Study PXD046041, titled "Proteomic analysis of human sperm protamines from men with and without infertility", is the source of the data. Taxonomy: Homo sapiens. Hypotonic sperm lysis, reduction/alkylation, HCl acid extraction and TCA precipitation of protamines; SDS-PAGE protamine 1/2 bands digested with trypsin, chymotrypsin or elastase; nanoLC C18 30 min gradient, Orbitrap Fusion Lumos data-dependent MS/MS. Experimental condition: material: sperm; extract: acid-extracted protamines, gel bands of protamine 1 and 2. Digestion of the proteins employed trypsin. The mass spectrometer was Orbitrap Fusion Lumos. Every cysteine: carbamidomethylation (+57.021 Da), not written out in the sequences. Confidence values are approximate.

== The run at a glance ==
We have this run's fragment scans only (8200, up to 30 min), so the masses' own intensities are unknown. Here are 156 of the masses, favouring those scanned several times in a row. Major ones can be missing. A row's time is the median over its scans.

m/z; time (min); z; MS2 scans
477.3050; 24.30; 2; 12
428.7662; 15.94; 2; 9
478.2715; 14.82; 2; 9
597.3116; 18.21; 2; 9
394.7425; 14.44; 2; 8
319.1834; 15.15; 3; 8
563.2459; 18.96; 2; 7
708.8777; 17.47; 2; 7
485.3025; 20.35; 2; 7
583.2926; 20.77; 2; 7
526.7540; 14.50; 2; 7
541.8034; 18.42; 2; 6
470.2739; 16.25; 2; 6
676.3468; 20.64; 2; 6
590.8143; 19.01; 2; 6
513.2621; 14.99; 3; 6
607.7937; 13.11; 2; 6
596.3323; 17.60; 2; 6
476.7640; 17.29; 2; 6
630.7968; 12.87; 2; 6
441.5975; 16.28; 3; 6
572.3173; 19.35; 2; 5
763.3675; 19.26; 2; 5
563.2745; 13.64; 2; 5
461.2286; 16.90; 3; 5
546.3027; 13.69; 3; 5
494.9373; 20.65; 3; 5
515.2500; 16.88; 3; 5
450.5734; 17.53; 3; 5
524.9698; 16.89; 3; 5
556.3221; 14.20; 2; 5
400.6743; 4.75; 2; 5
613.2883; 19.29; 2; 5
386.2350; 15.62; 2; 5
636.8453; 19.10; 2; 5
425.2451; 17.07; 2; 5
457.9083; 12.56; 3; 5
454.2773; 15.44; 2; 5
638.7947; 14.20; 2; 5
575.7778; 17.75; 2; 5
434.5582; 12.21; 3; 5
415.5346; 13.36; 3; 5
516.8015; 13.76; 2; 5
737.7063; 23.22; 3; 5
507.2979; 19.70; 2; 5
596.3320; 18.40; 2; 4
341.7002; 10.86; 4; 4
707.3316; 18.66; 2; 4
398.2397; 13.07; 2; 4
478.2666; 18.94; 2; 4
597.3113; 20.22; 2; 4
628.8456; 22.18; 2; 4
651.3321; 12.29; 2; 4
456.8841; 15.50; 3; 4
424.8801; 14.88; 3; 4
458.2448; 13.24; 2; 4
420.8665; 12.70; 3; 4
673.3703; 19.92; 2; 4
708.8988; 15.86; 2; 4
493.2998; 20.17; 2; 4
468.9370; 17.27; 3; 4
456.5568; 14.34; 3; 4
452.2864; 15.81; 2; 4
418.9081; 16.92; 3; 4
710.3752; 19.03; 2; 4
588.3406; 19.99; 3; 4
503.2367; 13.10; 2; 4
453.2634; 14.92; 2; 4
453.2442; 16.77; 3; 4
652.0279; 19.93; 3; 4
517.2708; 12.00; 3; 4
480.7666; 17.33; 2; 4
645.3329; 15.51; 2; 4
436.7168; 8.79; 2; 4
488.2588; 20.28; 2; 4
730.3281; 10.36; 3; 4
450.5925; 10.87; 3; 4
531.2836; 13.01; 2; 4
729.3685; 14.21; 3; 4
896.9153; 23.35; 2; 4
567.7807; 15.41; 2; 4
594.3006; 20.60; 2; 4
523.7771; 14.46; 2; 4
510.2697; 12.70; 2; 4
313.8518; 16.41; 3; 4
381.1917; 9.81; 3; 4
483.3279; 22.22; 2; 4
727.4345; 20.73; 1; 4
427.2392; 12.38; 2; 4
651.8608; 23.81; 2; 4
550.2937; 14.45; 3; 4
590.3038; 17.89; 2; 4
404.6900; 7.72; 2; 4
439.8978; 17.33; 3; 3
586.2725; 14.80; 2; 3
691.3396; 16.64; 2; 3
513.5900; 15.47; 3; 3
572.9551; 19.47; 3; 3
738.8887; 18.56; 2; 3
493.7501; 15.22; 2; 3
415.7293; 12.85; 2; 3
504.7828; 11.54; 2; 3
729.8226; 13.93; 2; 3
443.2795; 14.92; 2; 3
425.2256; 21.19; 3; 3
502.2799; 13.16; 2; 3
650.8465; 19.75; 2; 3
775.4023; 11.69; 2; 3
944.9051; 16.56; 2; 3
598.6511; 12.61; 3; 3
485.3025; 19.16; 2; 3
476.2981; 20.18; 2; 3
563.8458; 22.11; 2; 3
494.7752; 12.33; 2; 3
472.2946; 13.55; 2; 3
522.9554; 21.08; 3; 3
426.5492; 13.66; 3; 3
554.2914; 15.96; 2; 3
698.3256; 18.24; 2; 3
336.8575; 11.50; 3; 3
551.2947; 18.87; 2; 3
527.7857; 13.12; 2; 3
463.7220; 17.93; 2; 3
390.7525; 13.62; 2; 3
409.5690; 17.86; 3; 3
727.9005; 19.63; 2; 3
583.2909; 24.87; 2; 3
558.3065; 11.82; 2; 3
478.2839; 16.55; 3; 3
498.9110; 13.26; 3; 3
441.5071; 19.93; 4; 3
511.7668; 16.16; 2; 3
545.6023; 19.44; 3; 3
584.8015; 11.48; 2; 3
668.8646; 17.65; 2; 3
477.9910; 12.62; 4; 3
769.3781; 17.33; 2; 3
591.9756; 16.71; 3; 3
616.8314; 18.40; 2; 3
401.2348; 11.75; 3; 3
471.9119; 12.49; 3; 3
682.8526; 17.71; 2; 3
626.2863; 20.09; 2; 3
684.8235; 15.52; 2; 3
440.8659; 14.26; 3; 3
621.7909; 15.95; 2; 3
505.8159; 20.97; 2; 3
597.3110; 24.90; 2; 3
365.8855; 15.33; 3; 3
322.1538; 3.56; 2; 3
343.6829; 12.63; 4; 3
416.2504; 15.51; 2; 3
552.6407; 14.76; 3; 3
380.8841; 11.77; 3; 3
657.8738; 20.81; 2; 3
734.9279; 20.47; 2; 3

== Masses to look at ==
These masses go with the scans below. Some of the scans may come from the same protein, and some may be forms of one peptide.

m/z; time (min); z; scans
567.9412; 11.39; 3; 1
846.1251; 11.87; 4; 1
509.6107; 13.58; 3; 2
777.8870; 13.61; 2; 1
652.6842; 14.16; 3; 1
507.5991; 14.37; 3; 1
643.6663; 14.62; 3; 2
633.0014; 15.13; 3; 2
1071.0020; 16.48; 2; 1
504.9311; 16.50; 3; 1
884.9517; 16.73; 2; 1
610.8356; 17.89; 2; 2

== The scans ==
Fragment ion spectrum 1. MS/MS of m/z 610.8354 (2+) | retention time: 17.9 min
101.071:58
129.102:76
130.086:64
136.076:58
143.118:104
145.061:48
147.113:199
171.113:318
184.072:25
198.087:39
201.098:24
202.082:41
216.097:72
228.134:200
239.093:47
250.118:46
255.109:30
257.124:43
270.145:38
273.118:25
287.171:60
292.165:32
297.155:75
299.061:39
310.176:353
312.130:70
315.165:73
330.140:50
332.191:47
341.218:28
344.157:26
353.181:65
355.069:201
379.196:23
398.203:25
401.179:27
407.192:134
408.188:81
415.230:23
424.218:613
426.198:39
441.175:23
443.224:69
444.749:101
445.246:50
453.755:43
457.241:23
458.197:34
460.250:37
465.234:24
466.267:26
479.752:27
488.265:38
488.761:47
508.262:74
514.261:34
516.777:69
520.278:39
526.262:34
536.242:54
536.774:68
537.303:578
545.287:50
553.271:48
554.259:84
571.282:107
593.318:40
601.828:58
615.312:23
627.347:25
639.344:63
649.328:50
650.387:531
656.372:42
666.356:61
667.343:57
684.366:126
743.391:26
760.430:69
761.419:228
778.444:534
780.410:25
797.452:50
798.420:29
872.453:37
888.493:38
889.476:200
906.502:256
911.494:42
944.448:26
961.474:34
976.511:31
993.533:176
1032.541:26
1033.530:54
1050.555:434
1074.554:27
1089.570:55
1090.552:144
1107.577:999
Match: LGGSQQLLNYK
Confidence: 99%
Source protein: Semenogelin-2 (SEMG2, Q02383)
Peak identities: 101.07 = Imm-Q, 129.10 = y1-H2O+, 130.09 = y1-NH3+, 136.08 = Imm-Y, 143.12 = a2+, 145.06 = internal-GS, 147.11 = y1+, 171.11 = b2+, 184.07 = internal-GGS-H2O, 198.09 = internal-SQ-H2O, 202.08 = internal-GGS, 216.10 = internal-SQ, 228.13 = b3+, 255.11 = internal-GSQ-H2O, 257.12 = internal-QQ, 273.12 = internal-GSQ, 287.17 = a4+, 292.17 = y2-H2O+, 297.16 = b4-H2O+, 310.18 = y2+, 315.17 = b4+, 330.14 = internal-GGSQ, 341.22 = internal-LLN, 344.16 = internal-SQQ, 401.18 = internal-GSQQ, 407.19 = y3-NH3+, 415.23 = a5+, 424.22 = y3+, 426.20 = b5-NH3+, 443.22 = b5+, 445.25 = y7-NH3++, 453.76 = y7++, 457.24 = internal-SQQL, 488.27 = y8-H2O++, 488.76 = y8-NH3++, 516.78 = y9-H2O++, 520.28 = y4-NH3+, 537.30 = y4+, 545.29 = y10-H2O++, 553.27 = b6-H2O+, 554.26 = b6-NH3+, 571.28 = b6+, 601.83 = precursor-H2O++, 650.39 = y5+, 656.37 = a7+, 666.36 = b7-H2O+, 667.34 = b7-NH3+, 684.37 = b7+, 761.42 = y6-NH3+, 778.44 = y6+, 797.45 = b8+, 889.48 = y7-NH3+, 906.50 = y7+, 911.49 = b9+, 976.51 = y8-NH3+, 993.53 = y8+, 1032.54 = y9-H2O+, 1033.53 = y9-NH3+, 1050.56 = y9+, 1074.55 = b10+, 1089.57 = y10-H2O+, 1090.55 = y10-NH3+, 1107.58 = y10+

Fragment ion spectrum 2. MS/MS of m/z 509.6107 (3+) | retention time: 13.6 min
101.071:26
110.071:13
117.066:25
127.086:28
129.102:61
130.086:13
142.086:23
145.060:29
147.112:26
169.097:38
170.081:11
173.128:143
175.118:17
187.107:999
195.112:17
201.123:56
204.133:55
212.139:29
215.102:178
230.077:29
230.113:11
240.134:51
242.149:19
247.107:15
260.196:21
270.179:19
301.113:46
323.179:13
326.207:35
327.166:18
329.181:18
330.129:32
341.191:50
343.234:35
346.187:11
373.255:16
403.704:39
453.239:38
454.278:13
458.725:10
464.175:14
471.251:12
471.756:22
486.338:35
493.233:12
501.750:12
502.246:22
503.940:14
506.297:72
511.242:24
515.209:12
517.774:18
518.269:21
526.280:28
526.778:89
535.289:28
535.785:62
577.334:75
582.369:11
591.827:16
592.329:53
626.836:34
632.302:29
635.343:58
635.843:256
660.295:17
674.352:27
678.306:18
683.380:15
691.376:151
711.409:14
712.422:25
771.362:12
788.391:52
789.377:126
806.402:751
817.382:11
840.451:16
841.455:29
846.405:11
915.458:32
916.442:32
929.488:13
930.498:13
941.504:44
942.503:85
Match: GSISIQTEEKIHGK
Confidence: 99%
Source protein: Semenogelin-2 (SEMG2, Q02383)
Peak identities: 101.07 = Imm-Q, 110.07 = Imm-H, 117.07 = a2+, 129.10 = y1-H2O+, 130.09 = y1-NH3+, 145.06 = b2+, 147.11 = y1+, 187.11 = y2-NH3+, 204.13 = y2+, 240.13 = b3-H2O+, 323.18 = y3-H2O+, 327.17 = b4-H2O+, 329.18 = internal-SIQ, 341.19 = y3+, 454.28 = y4+, 471.25 = y8++, 503.94 = precursor-NH3+++, 526.28 = y9-H2O++, 526.78 = y9-NH3++, 535.29 = y9++, 582.37 = y5+, 591.83 = y10++, 626.84 = y11-NH3++, 635.34 = y11++, 683.38 = y12-NH3++, 711.41 = y6+, 840.45 = y7+, 941.50 = y8+

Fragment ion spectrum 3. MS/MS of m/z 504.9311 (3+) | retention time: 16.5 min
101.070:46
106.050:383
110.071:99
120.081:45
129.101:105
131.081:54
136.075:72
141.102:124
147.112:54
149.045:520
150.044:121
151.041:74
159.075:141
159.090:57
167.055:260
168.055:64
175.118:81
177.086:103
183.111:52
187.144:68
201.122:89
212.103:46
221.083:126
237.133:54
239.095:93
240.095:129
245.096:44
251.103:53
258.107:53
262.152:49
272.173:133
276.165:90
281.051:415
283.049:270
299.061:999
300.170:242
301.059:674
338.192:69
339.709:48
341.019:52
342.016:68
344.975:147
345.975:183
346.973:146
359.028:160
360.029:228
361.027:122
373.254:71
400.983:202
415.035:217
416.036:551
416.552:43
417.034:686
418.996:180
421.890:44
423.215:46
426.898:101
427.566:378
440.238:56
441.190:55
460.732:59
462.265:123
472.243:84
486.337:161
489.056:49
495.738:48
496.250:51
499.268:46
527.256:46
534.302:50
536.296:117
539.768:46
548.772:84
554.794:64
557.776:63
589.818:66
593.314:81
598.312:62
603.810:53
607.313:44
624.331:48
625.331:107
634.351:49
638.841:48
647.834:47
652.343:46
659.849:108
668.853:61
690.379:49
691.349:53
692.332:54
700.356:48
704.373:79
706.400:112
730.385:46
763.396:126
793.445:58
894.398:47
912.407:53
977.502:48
Match: LWVHGLSKEQASAS
Confidence: 99%
Source protein: Semenogelin-2 (SEMG2, Q02383)
Peak identities: 101.07 = Imm-Q, 106.05 = y1+, 110.07 = Imm-H, 159.08 = y2-H2O+, 159.09 = Imm-W, 177.09 = y2+, 272.17 = a2+, 300.17 = b2+, 460.73 = y9++, 536.30 = b4+, 548.77 = y11-H2O++, 557.78 = y11++, 589.82 = b10++, 593.31 = b5+, 598.31 = y12-H2O++, 607.31 = y12++, 625.33 = b11++, 659.85 = b12-H2O++, 668.85 = b12++, 691.35 = y13-H2O++, 700.36 = y13++, 704.37 = b13++, 706.40 = b6+, 793.45 = b7+, 977.50 = y10+

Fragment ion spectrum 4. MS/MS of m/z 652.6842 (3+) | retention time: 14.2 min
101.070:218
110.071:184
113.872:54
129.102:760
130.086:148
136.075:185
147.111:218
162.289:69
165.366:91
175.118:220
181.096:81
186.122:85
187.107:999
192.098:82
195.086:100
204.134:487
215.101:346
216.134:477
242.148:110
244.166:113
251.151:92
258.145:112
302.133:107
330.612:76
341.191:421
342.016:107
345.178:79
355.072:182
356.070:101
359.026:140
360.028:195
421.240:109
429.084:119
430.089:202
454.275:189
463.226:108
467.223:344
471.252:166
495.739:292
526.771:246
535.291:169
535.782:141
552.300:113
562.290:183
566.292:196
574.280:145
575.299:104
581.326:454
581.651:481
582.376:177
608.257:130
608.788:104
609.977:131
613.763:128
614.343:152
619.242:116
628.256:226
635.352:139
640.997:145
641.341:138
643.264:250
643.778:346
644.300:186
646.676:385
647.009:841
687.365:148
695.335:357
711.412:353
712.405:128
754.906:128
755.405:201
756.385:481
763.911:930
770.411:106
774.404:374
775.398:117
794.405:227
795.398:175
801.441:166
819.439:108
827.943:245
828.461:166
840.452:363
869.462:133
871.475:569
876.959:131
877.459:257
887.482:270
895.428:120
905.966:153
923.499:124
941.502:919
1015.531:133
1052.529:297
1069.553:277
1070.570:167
Compared with scan 2, the neutral mass is about 429.22 Da heavier. Shared peaks include that scan's y4+, y5+, y6+, y7+, y8+, y8++, y9++ and y11++. Shifted by that mass: scan 2's b2+ to 574.28 (b6+ here).
Match: DVSKGSISIQTEEKIHGK
Confidence: 99%
Source protein: Semenogelin-2 (SEMG2, Q02383)
Peak identities: 101.07 = Imm-Q, 110.07 = Imm-H, 129.10 = y1-H2O+, 130.09 = y1-NH3+, 147.11 = y1+, 186.12 = y2-H2O+, 187.11 = a2+, 195.09 = internal-HG, 204.13 = y2+, 215.10 = b2+, 216.13 = internal-SK, 242.15 = internal-IQ, 251.15 = internal-IH, 258.15 = internal-EK, 302.13 = b3+, 341.19 = y3+, 345.18 = internal-GSIS, 454.28 = y4+, 471.25 = y8++, 526.77 = y9-NH3++, 535.29 = y9++, 574.28 = b6+, 582.38 = y5+, 614.34 = y17+++, 635.35 = y11++, 646.68 = precursor-H2O+++, 647.01 = precursor-NH3+++, 687.37 = b7+, 711.41 = y6+, 754.91 = y14-H2O++, 755.41 = y14-NH3++, 756.39 = b8-H2O+, 763.91 = y14++, 774.40 = b8+, 819.44 = y15-NH3++, 827.94 = y15++, 840.45 = y7+, 869.46 = b9-H2O+, 871.48 = y16++, 876.96 = b16++, 877.46 = b16++ 13C, 887.48 = b9+, 923.50 = y8-H2O+, 941.50 = y8+, 1015.53 = b10+, 1052.53 = y9-NH3+, 1069.55 = y9+

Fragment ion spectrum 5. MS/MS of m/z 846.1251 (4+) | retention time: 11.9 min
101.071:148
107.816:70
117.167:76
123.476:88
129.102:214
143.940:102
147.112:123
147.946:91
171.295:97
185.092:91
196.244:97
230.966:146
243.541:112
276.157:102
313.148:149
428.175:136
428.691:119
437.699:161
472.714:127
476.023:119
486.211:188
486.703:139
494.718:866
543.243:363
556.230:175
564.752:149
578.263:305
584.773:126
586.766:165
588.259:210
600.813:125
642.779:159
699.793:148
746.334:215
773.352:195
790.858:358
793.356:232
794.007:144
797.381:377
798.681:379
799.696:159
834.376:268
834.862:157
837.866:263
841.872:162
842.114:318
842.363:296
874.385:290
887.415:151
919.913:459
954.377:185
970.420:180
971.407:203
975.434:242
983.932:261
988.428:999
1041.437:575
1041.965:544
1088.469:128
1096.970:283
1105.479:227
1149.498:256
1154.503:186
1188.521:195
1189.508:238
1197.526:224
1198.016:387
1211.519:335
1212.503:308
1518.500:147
Match: GGQAHHGTQNPSQDQGNSPSGKGLSSQCSN[Deamidated]TEK
Confidence: 50%
Lower-ranked matches: GGQAHHGTQNPSQDQGNSPSGKGLSSQ[Deamidated]CSNTEK - 45%
Source protein: Semenogelin-2 (SEMG2, Q02383)
Peak identities for the leading candidate: 101.07 = Imm-Q, 129.10 = y1-H2O+, 147.11 = y1+, 185.09 = internal-PS, 276.16 = y2+, 313.15 = internal-PSQ, 428.18 = internal-PSQD, 428.69 = b9-H2O++, 437.70 = b9++, 486.21 = b10-NH3++, 494.72 = b10++, 543.24 = b11++, 556.23 = internal-PSQDQ, 586.77 = b12++, 588.26 = b6+, 699.79 = b14-NH3++, 746.33 = b8+, 790.86 = y15++, 798.68 = y23+++, 834.38 = y16++, 841.87 = precursor-NH3++++, 874.39 = b9+, 919.91 = y18++, 954.38 = y8+, 970.42 = b10-H2O+, 971.41 = b10-NH3+, 975.43 = y19-NH3++, 983.93 = y19++, 988.43 = b10+, 1041.44 = y20++, 1096.97 = y21-NH3++, 1105.48 = y21++, 1154.50 = y10+, 1188.52 = y23-H2O++, 1197.53 = y23++, 1211.52 = y11+

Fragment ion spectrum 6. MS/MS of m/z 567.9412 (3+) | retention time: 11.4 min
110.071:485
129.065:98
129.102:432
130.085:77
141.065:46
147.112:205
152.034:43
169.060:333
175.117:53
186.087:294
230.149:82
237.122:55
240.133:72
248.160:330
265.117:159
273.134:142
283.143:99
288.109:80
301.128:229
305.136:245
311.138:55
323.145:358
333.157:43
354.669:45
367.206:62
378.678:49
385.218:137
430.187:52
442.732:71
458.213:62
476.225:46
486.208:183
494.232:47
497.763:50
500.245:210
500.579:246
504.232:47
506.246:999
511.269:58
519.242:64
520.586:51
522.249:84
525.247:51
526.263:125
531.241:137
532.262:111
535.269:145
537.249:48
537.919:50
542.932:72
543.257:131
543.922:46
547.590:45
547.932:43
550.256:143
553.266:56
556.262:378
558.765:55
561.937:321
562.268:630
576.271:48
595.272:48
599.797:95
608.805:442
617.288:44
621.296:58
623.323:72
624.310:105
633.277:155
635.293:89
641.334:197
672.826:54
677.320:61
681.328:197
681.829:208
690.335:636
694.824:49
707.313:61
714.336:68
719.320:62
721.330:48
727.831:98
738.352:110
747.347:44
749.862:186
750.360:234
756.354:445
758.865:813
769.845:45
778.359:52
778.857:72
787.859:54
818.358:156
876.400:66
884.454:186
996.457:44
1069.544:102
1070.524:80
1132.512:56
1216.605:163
Match: GQHYFGQKDQQHTK
Confidence: 99%
Source protein: Semenogelin-2 (SEMG2, Q02383)
Peak identities: 110.07 = Imm-H, 129.10 = y1-H2O+, 130.09 = y1-NH3+, 147.11 = y1+, 169.06 = b2-NH3+, 186.09 = b2+, 230.15 = y2-H2O+, 248.16 = y2+, 273.13 = internal-HY-CO, 283.14 = internal-YF-CO, 301.13 = internal-HY, 305.14 = b3-H2O+, 311.14 = internal-YF, 323.15 = b3+, 333.16 = internal-FGQ, 367.21 = y3-H2O+, 385.22 = y3+, 442.73 = y7++, 458.21 = a4+, 486.21 = b4+, 500.25 = internal-QKDQ, 506.25 = y12+++, 526.26 = y9-H2O++, 531.24 = b9++, 535.27 = y9++, 561.94 = precursor-H2O+++, 562.27 = precursor-NH3+++, 595.27 = b10++, 599.80 = y10-H2O++, 608.81 = y10++, 623.32 = y5-H2O+, 624.31 = y5-NH3+, 633.28 = b5+, 641.33 = y5+, 681.33 = y11-H2O++, 681.83 = y11-NH3++, 690.34 = y11++, 719.32 = b12-NH3++, 727.83 = b12++, 738.35 = y6-H2O+, 749.86 = y12-H2O++, 750.36 = y12-NH3++, 756.35 = y6+, 758.87 = y12++, 769.85 = b13-NH3++, 778.36 = b13++, 778.86 = b13++ 13C, 818.36 = b7+, 884.45 = y7+, 1069.54 = y9+, 1216.61 = y10+

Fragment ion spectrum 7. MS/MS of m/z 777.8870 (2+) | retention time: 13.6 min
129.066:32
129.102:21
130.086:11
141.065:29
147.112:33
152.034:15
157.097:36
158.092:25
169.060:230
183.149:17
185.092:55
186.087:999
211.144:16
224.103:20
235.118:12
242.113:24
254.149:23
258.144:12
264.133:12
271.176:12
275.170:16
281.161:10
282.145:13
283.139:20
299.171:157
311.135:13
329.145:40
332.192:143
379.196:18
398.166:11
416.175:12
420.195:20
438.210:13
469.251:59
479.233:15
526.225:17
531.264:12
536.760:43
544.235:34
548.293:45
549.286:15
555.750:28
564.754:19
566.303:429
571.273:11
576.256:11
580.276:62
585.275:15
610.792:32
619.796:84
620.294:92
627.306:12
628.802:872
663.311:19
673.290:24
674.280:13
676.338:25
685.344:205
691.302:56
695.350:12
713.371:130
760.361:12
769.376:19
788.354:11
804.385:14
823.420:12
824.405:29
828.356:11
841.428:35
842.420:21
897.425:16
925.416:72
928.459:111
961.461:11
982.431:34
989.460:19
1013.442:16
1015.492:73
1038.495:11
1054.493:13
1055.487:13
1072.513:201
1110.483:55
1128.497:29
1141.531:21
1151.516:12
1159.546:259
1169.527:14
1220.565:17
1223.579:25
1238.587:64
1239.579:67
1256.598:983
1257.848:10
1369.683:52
Match: GQLPSGSSQFPHGQK
Confidence: 99%
Source protein: Semenogelin-2 (SEMG2, Q02383)
Peak identities: 129.10 = y1-H2O+, 130.09 = y1-NH3+, 147.11 = y1+, 157.10 = internal-PS-CO, 158.09 = a2+, 169.06 = b2-NH3+, 183.15 = internal-LP-CO, 185.09 = internal-PS, 186.09 = b2+, 211.14 = internal-LP, 224.10 = internal-PSG-H2O, 235.12 = internal-PH, 242.11 = internal-PSG, 258.14 = y2-NH3+, 271.18 = a3+, 275.17 = y2+, 281.16 = b3-H2O+, 282.15 = b3-NH3+, 299.17 = b3+, 329.15 = internal-PSGS, 332.19 = y3+, 379.20 = b4-NH3+, 416.18 = internal-PSGSS, 420.20 = internal-PHGQ, 469.25 = y4+, 536.76 = y10++, 544.24 = internal-PSGSSQ, 566.30 = y5+, 571.27 = y11-H2O++, 580.28 = y11++, 619.80 = y12-H2O++, 620.29 = y12-NH3++, 627.31 = b7+, 628.80 = y12++, 676.34 = y13-H2O++, 685.34 = y13++, 713.37 = y6+, 769.38 = precursor-NH3++, 841.43 = y7+, 928.46 = y8+, 989.46 = b10+, 1015.49 = y9+, 1054.49 = y10-H2O+, 1055.49 = y10-NH3+, 1072.51 = y10+, 1141.53 = y11-H2O+, 1159.55 = y11+, 1223.58 = b12+, 1238.59 = y12-H2O+, 1239.58 = y12-NH3+, 1256.60 = y12+, 1369.68 = y13+

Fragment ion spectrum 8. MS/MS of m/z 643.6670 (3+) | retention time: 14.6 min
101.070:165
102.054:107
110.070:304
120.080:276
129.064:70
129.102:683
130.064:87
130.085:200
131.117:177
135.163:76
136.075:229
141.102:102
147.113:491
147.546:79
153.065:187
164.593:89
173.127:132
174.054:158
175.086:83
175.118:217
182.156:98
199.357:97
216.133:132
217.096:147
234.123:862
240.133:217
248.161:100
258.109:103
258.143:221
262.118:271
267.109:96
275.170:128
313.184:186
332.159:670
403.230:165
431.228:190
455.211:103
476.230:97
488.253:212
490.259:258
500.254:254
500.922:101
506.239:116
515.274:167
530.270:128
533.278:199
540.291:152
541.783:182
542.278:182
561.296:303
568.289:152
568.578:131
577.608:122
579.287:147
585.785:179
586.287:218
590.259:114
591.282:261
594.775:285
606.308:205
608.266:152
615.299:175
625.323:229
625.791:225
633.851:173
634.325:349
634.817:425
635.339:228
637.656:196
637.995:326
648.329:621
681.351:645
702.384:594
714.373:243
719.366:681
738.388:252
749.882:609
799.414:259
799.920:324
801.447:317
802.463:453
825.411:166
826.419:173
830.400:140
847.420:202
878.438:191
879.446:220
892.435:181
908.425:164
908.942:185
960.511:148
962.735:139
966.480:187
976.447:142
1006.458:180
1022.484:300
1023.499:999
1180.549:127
Match: LW[Dioxidation]VHGLSKEQASASGAQK
Confidence: 90%
Source protein: Semenogelin-2 (SEMG2, Q02383)
Peak identities: 101.07 = Imm-Q, 102.05 = Imm-E, 110.07 = Imm-H, 129.10 = y1-H2O+, 130.09 = y1-NH3+, 147.11 = y1+, 258.14 = y2-NH3+, 275.17 = y2+, 332.16 = b2+, 403.23 = y4+, 431.23 = b3+, 490.26 = y5+, 500.25 = y15+++, 533.28 = y16+++, 540.29 = a4+, 541.78 = b9++, 561.30 = y6+, 568.29 = b4+, 637.66 = precursor-H2O+++, 638.00 = precursor-NH3+++, 648.33 = y7+, 681.35 = y14++, 719.37 = y8+, 738.39 = b6+, 749.88 = y15++, 799.41 = y16++, 799.92 = y16++ 13C, 825.41 = b7+, 826.42 = b7+ 13C, 830.40 = y9-NH3+, 847.42 = y9+

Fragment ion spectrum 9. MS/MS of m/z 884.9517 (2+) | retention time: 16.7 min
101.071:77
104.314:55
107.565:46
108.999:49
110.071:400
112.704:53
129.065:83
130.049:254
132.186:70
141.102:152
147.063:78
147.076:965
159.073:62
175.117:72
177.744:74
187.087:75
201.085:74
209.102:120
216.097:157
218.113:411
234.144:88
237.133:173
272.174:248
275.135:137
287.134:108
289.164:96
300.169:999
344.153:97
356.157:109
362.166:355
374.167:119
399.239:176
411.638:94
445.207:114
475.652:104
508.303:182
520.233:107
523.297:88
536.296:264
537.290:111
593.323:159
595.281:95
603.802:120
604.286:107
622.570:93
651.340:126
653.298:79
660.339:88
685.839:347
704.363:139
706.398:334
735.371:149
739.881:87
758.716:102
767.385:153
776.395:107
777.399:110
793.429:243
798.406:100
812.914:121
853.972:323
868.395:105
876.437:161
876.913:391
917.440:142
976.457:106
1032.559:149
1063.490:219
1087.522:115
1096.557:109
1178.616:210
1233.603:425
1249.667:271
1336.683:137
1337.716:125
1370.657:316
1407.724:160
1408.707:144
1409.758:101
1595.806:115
Against scan 3, this peptide measures about 256.12 Da heavier. The peaks in common include scan 3's b2+, b4+, b5+, b6+, b7+ and b13++. Moved by the same mass, divided by the ion's charge: scan 3's y1+ to 362.17 (y4+ here), y10+ to 1233.60 (y13+ here), y11++ to 685.84 (y14++ here), y12++ to 735.37 (y15++ here).
Match: LWVHGLSKEQASASGAQ
Confidence: 99%
Source protein: Semenogelin-2 (SEMG2, Q02383)
Peak identities: 101.07 = Imm-Q, 110.07 = Imm-H, 129.07 = y1-H2O+, 130.05 = y1-NH3+, 147.08 = y1+, 201.09 = y2-NH3+, 216.10 = internal-ASG, 218.11 = y2+, 237.13 = internal-VH, 272.17 = a2+, 275.14 = y3+, 287.13 = internal-QAS, 300.17 = b2+, 344.15 = y4-H2O+, 362.17 = y4+, 399.24 = b3+, 508.30 = a4+, 520.23 = y6+, 536.30 = b4+, 593.32 = b5+, 660.34 = b12-NH3++, 685.84 = y14++, 704.36 = b13++, 706.40 = b6+, 735.37 = y15++, 767.39 = b15-H2O++, 776.40 = b15++, 793.43 = b7+, 876.44 = precursor-NH3++, 976.46 = y10+, 1032.56 = b9-H2O+, 1063.49 = y11+, 1178.62 = b10+, 1233.60 = y13+, 1249.67 = b11+, 1336.68 = b12+, 1370.66 = y14+, 1407.72 = b13+

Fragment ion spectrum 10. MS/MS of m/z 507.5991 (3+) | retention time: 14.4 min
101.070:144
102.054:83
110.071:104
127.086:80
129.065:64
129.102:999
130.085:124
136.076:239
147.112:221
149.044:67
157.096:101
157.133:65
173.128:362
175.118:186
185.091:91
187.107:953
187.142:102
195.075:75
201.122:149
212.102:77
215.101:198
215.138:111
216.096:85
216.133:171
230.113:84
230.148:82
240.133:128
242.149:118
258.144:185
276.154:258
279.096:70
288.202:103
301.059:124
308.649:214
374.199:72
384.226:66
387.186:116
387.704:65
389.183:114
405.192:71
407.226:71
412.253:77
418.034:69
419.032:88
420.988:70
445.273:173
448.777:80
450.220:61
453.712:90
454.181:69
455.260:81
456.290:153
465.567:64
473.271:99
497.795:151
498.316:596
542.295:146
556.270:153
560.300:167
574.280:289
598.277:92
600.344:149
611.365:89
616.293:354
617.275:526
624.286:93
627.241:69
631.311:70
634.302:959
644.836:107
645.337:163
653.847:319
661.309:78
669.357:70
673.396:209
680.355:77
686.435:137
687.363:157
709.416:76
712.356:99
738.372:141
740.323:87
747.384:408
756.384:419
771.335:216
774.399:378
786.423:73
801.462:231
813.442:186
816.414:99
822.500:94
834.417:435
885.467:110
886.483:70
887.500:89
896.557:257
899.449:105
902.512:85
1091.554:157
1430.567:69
Relative to scan 4, this peptide measures about 435.26 Da lighter. The peaks in common include scan 4's b2+, b6+, b7+, b8+ and y1+. Moved by the same mass, divided by the ion's charge: scan 4's y6+ to 276.15 (y2+ here), y7+ to 405.19 (y3+ here), y9+ to 634.30 (y5+ here), y16++ to 653.85 (y12++ here).
Match: DVSKGSISIQTEEK
Confidence: 99%
Source protein: Semenogelin-2 (SEMG2, Q02383)
Peak identities: 101.07 = Imm-Q, 102.05 = Imm-E, 129.10 = y1-H2O+, 130.09 = y1-NH3+, 147.11 = y1+, 173.13 = internal-SI-CO, 187.11 = a2+, 201.12 = internal-SI, 212.10 = internal-QT-H2O, 215.10 = b2+, 216.13 = internal-SK, 230.11 = internal-QT, 242.15 = internal-IQ, 258.14 = y2-H2O+, 276.15 = y2+, 308.65 = y5-H2O++, 374.20 = y6++, 387.19 = y3-H2O+, 387.70 = b8++, 405.19 = y3+, 556.27 = b6-H2O+, 574.28 = b6+, 616.29 = y5-H2O+, 617.28 = y5-NH3+, 634.30 = y5+, 644.84 = y12-H2O++, 645.34 = y12-NH3++, 653.85 = y12++, 669.36 = b7-H2O+, 687.36 = b7+, 747.38 = y6+, 756.38 = b8-H2O+, 774.40 = b8+, 816.41 = y7-H2O+, 834.42 = y7+, 1091.55 = y10+

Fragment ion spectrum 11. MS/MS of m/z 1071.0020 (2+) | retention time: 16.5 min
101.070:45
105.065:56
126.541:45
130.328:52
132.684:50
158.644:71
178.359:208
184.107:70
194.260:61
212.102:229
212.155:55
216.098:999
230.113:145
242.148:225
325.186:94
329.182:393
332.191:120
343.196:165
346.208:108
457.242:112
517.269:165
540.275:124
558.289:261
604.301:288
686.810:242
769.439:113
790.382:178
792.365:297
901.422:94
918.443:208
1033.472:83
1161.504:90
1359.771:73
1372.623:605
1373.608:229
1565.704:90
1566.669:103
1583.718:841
Match: SQIQTPNPNQDQWSGQNAK
Confidence: 99%
Source protein: Semenogelin-2 (SEMG2, Q02383)
Peak identities: 101.07 = Imm-Q, 184.11 = internal-PN-CO, 212.10 = internal-PN, 216.10 = b2+, 230.11 = internal-QT, 242.15 = internal-QI, 325.19 = internal-IQT-H2O, 329.18 = b3+, 332.19 = y3+, 343.20 = internal-IQT, 457.24 = b4+, 517.27 = y5+, 540.28 = b5-H2O+, 558.29 = b5+, 604.30 = y6+, 686.81 = y12++, 790.38 = y7+, 792.37 = y14++, 901.42 = y8-NH3+, 918.44 = y8+, 1033.47 = y9+, 1372.62 = y12+, 1565.70 = y14-H2O+, 1566.67 = y14-NH3+, 1583.72 = y14+

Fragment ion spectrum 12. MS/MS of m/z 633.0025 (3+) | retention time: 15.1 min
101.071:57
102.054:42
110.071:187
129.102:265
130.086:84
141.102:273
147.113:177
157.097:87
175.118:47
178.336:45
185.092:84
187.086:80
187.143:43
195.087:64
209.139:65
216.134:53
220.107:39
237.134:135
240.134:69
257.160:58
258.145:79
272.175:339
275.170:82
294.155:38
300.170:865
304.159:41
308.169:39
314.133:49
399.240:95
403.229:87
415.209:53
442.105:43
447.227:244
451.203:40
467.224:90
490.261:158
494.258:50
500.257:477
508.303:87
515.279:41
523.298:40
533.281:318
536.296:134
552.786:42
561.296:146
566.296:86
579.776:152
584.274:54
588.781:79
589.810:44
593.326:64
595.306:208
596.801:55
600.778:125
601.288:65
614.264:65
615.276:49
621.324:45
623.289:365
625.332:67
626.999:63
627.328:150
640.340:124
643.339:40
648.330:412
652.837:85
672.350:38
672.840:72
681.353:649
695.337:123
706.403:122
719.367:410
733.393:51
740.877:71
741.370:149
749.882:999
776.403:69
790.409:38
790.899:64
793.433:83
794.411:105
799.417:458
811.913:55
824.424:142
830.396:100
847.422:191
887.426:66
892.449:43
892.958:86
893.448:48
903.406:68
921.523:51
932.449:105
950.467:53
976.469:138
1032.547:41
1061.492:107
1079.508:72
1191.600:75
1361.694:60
Compared with scan 8, this peptide measures about 31.99 Da lighter. Recurring here: scan 8's y7+, y8+, y9+, y14++, y15++, y15+++, y16++ and y16+++. Shifted by that mass: that scan's b2+ to 300.17, b3+ to 399.24, b4+ to 536.30, b6+ to 706.40, b7+ to 793.43.
Match: LWVHGLSKEQASASGAQK
Confidence: 99%
Source protein: Semenogelin-2 (SEMG2, Q02383)
Peak identities: 101.07 = Imm-Q, 102.05 = Imm-E, 110.07 = Imm-H, 129.10 = y1-H2O+, 130.09 = y1-NH3+, 147.11 = y1+, 195.09 = internal-HG, 209.14 = internal-VH-CO, 216.13 = internal-SK, 237.13 = internal-VH, 257.16 = y2-H2O+, 258.15 = y2-NH3+, 272.18 = a2+, 275.17 = y2+, 294.16 = internal-VHG, 300.17 = b2+, 308.17 = internal-HGL, 399.24 = b3+, 403.23 = y4+, 415.21 = y9-H2O++, 490.26 = y5+, 500.26 = y15+++, 508.30 = a4+, 533.28 = y16+++, 536.30 = b4+, 552.79 = y11++, 561.30 = y6+, 589.81 = b10++, 593.33 = b5+, 595.31 = y17+++, 625.33 = b11++, 627.00 = precursor-H2O+++, 627.33 = precursor-NH3+++, 648.33 = y7+, 652.84 = y13++, 672.35 = y14-H2O++, 672.84 = y14-NH3++, 681.35 = y14++, 706.40 = b6+, 719.37 = y8+, 740.88 = y15-H2O++, 741.37 = y15-NH3++, 749.88 = y15++, 776.40 = b15++, 790.41 = y16-H2O++, 790.90 = y16-NH3++, 793.43 = b7+, 799.42 = y16++, 811.91 = b16++, 830.40 = y9-NH3+, 847.42 = y9+, 892.45 = y17++, 892.96 = y17++ 13C, 921.52 = b8+, 976.47 = y10+, 1032.55 = b9-H2O+, 1191.60 = y12+, 1361.69 = y14+

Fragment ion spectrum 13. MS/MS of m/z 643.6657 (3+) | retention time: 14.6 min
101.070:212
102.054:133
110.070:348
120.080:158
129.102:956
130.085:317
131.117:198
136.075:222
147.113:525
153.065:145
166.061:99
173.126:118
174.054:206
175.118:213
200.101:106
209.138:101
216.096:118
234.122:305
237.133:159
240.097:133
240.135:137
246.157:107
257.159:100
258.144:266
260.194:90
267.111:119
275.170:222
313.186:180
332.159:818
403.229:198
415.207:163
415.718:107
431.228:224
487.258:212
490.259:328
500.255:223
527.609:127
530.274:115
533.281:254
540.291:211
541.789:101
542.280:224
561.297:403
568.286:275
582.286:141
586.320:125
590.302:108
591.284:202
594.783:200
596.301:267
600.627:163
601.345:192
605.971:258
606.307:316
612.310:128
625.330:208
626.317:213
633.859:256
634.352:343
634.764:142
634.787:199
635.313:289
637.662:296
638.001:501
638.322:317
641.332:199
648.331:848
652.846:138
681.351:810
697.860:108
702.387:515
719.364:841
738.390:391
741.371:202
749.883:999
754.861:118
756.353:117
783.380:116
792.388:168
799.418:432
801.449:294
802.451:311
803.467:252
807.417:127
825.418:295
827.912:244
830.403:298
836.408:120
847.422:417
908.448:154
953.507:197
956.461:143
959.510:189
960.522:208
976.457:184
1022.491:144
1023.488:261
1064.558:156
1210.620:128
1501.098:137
Same precursor as scan 8 and at about the same time. Recurring here: that scan's y7+, y8+, y9+, y14++, y15++, y15+++, y16++ and y16+++.
Match: LW[Dioxidation]VHGLSKEQASASGAQK
Confidence: 90%
Source protein: Semenogelin-2 (SEMG2, Q02383)
Peak identities: 101.07 = Imm-Q, 102.05 = Imm-E, 110.07 = Imm-H, 129.10 = y1-H2O+, 130.09 = y1-NH3+, 147.11 = y1+, 200.10 = internal-QA, 209.14 = internal-VH-CO, 216.10 = internal-ASG, 237.13 = internal-VH, 257.16 = y2-H2O+, 258.14 = y2-NH3+, 275.17 = y2+, 332.16 = b2+, 403.23 = y4+, 415.21 = y9-H2O++, 431.23 = b3+, 490.26 = y5+, 500.26 = y15+++, 533.28 = y16+++, 540.29 = a4+, 541.79 = b9++, 561.30 = y6+, 568.29 = b4+, 596.30 = y12++, 605.97 = y17+++, 606.31 = y17+++ 13C, 637.66 = precursor-H2O+++, 638.00 = precursor-H2O+++ 13C, 641.33 = b11++, 648.33 = y7+, 652.85 = y13++, 681.35 = y14++, 719.36 = y8+, 738.39 = b6+, 741.37 = y15-NH3++, 749.88 = y15++, 783.38 = b15-H2O++, 792.39 = b15++, 799.42 = y16++, 807.42 = b7-H2O+, 825.42 = b7+, 827.91 = b16++, 830.40 = y9-NH3+, 847.42 = y9+, 908.45 = y17++, 953.51 = b8+, 976.46 = y10+, 1064.56 = b9-H2O+, 1210.62 = b10+

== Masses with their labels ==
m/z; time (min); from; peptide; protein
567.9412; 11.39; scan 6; GQHYFGQKDQQHTK; SEMG2
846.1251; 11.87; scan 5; GGQAHHGTQNPSQDQGNSPSGKGLSSQCSN[Deamidated]TEK (site uncertain); SEMG2
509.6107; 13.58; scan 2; GSISIQTEEKIHGK; SEMG2
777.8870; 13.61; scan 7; GQLPSGSSQFPHGQK; SEMG2
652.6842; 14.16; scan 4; DVSKGSISIQTEEKIHGK; SEMG2
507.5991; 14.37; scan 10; DVSKGSISIQTEEK; SEMG2
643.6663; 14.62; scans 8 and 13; LW[Dioxidation]VHGLSKEQASASGAQK; SEMG2
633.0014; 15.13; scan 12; LWVHGLSKEQASASGAQK; SEMG2
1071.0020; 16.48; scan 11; SQIQTPNPNQDQWSGQNAK; SEMG2
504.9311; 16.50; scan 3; LWVHGLSKEQASAS; SEMG2
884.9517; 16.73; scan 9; LWVHGLSKEQASASGAQ; SEMG2
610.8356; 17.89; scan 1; LGGSQQLLNYK; SEMG2

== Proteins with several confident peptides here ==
- Scans 1, 2, 3, 4, 5, 6, 7, 8, 9, 10, 11, 12 and 13: 11 peptides of Semenogelin-2 (SEMG2, Q02383). These scans cover residues 30-58, 100-110, 132-164, 166-183, 308-325 and 506-524 of its 582 residues.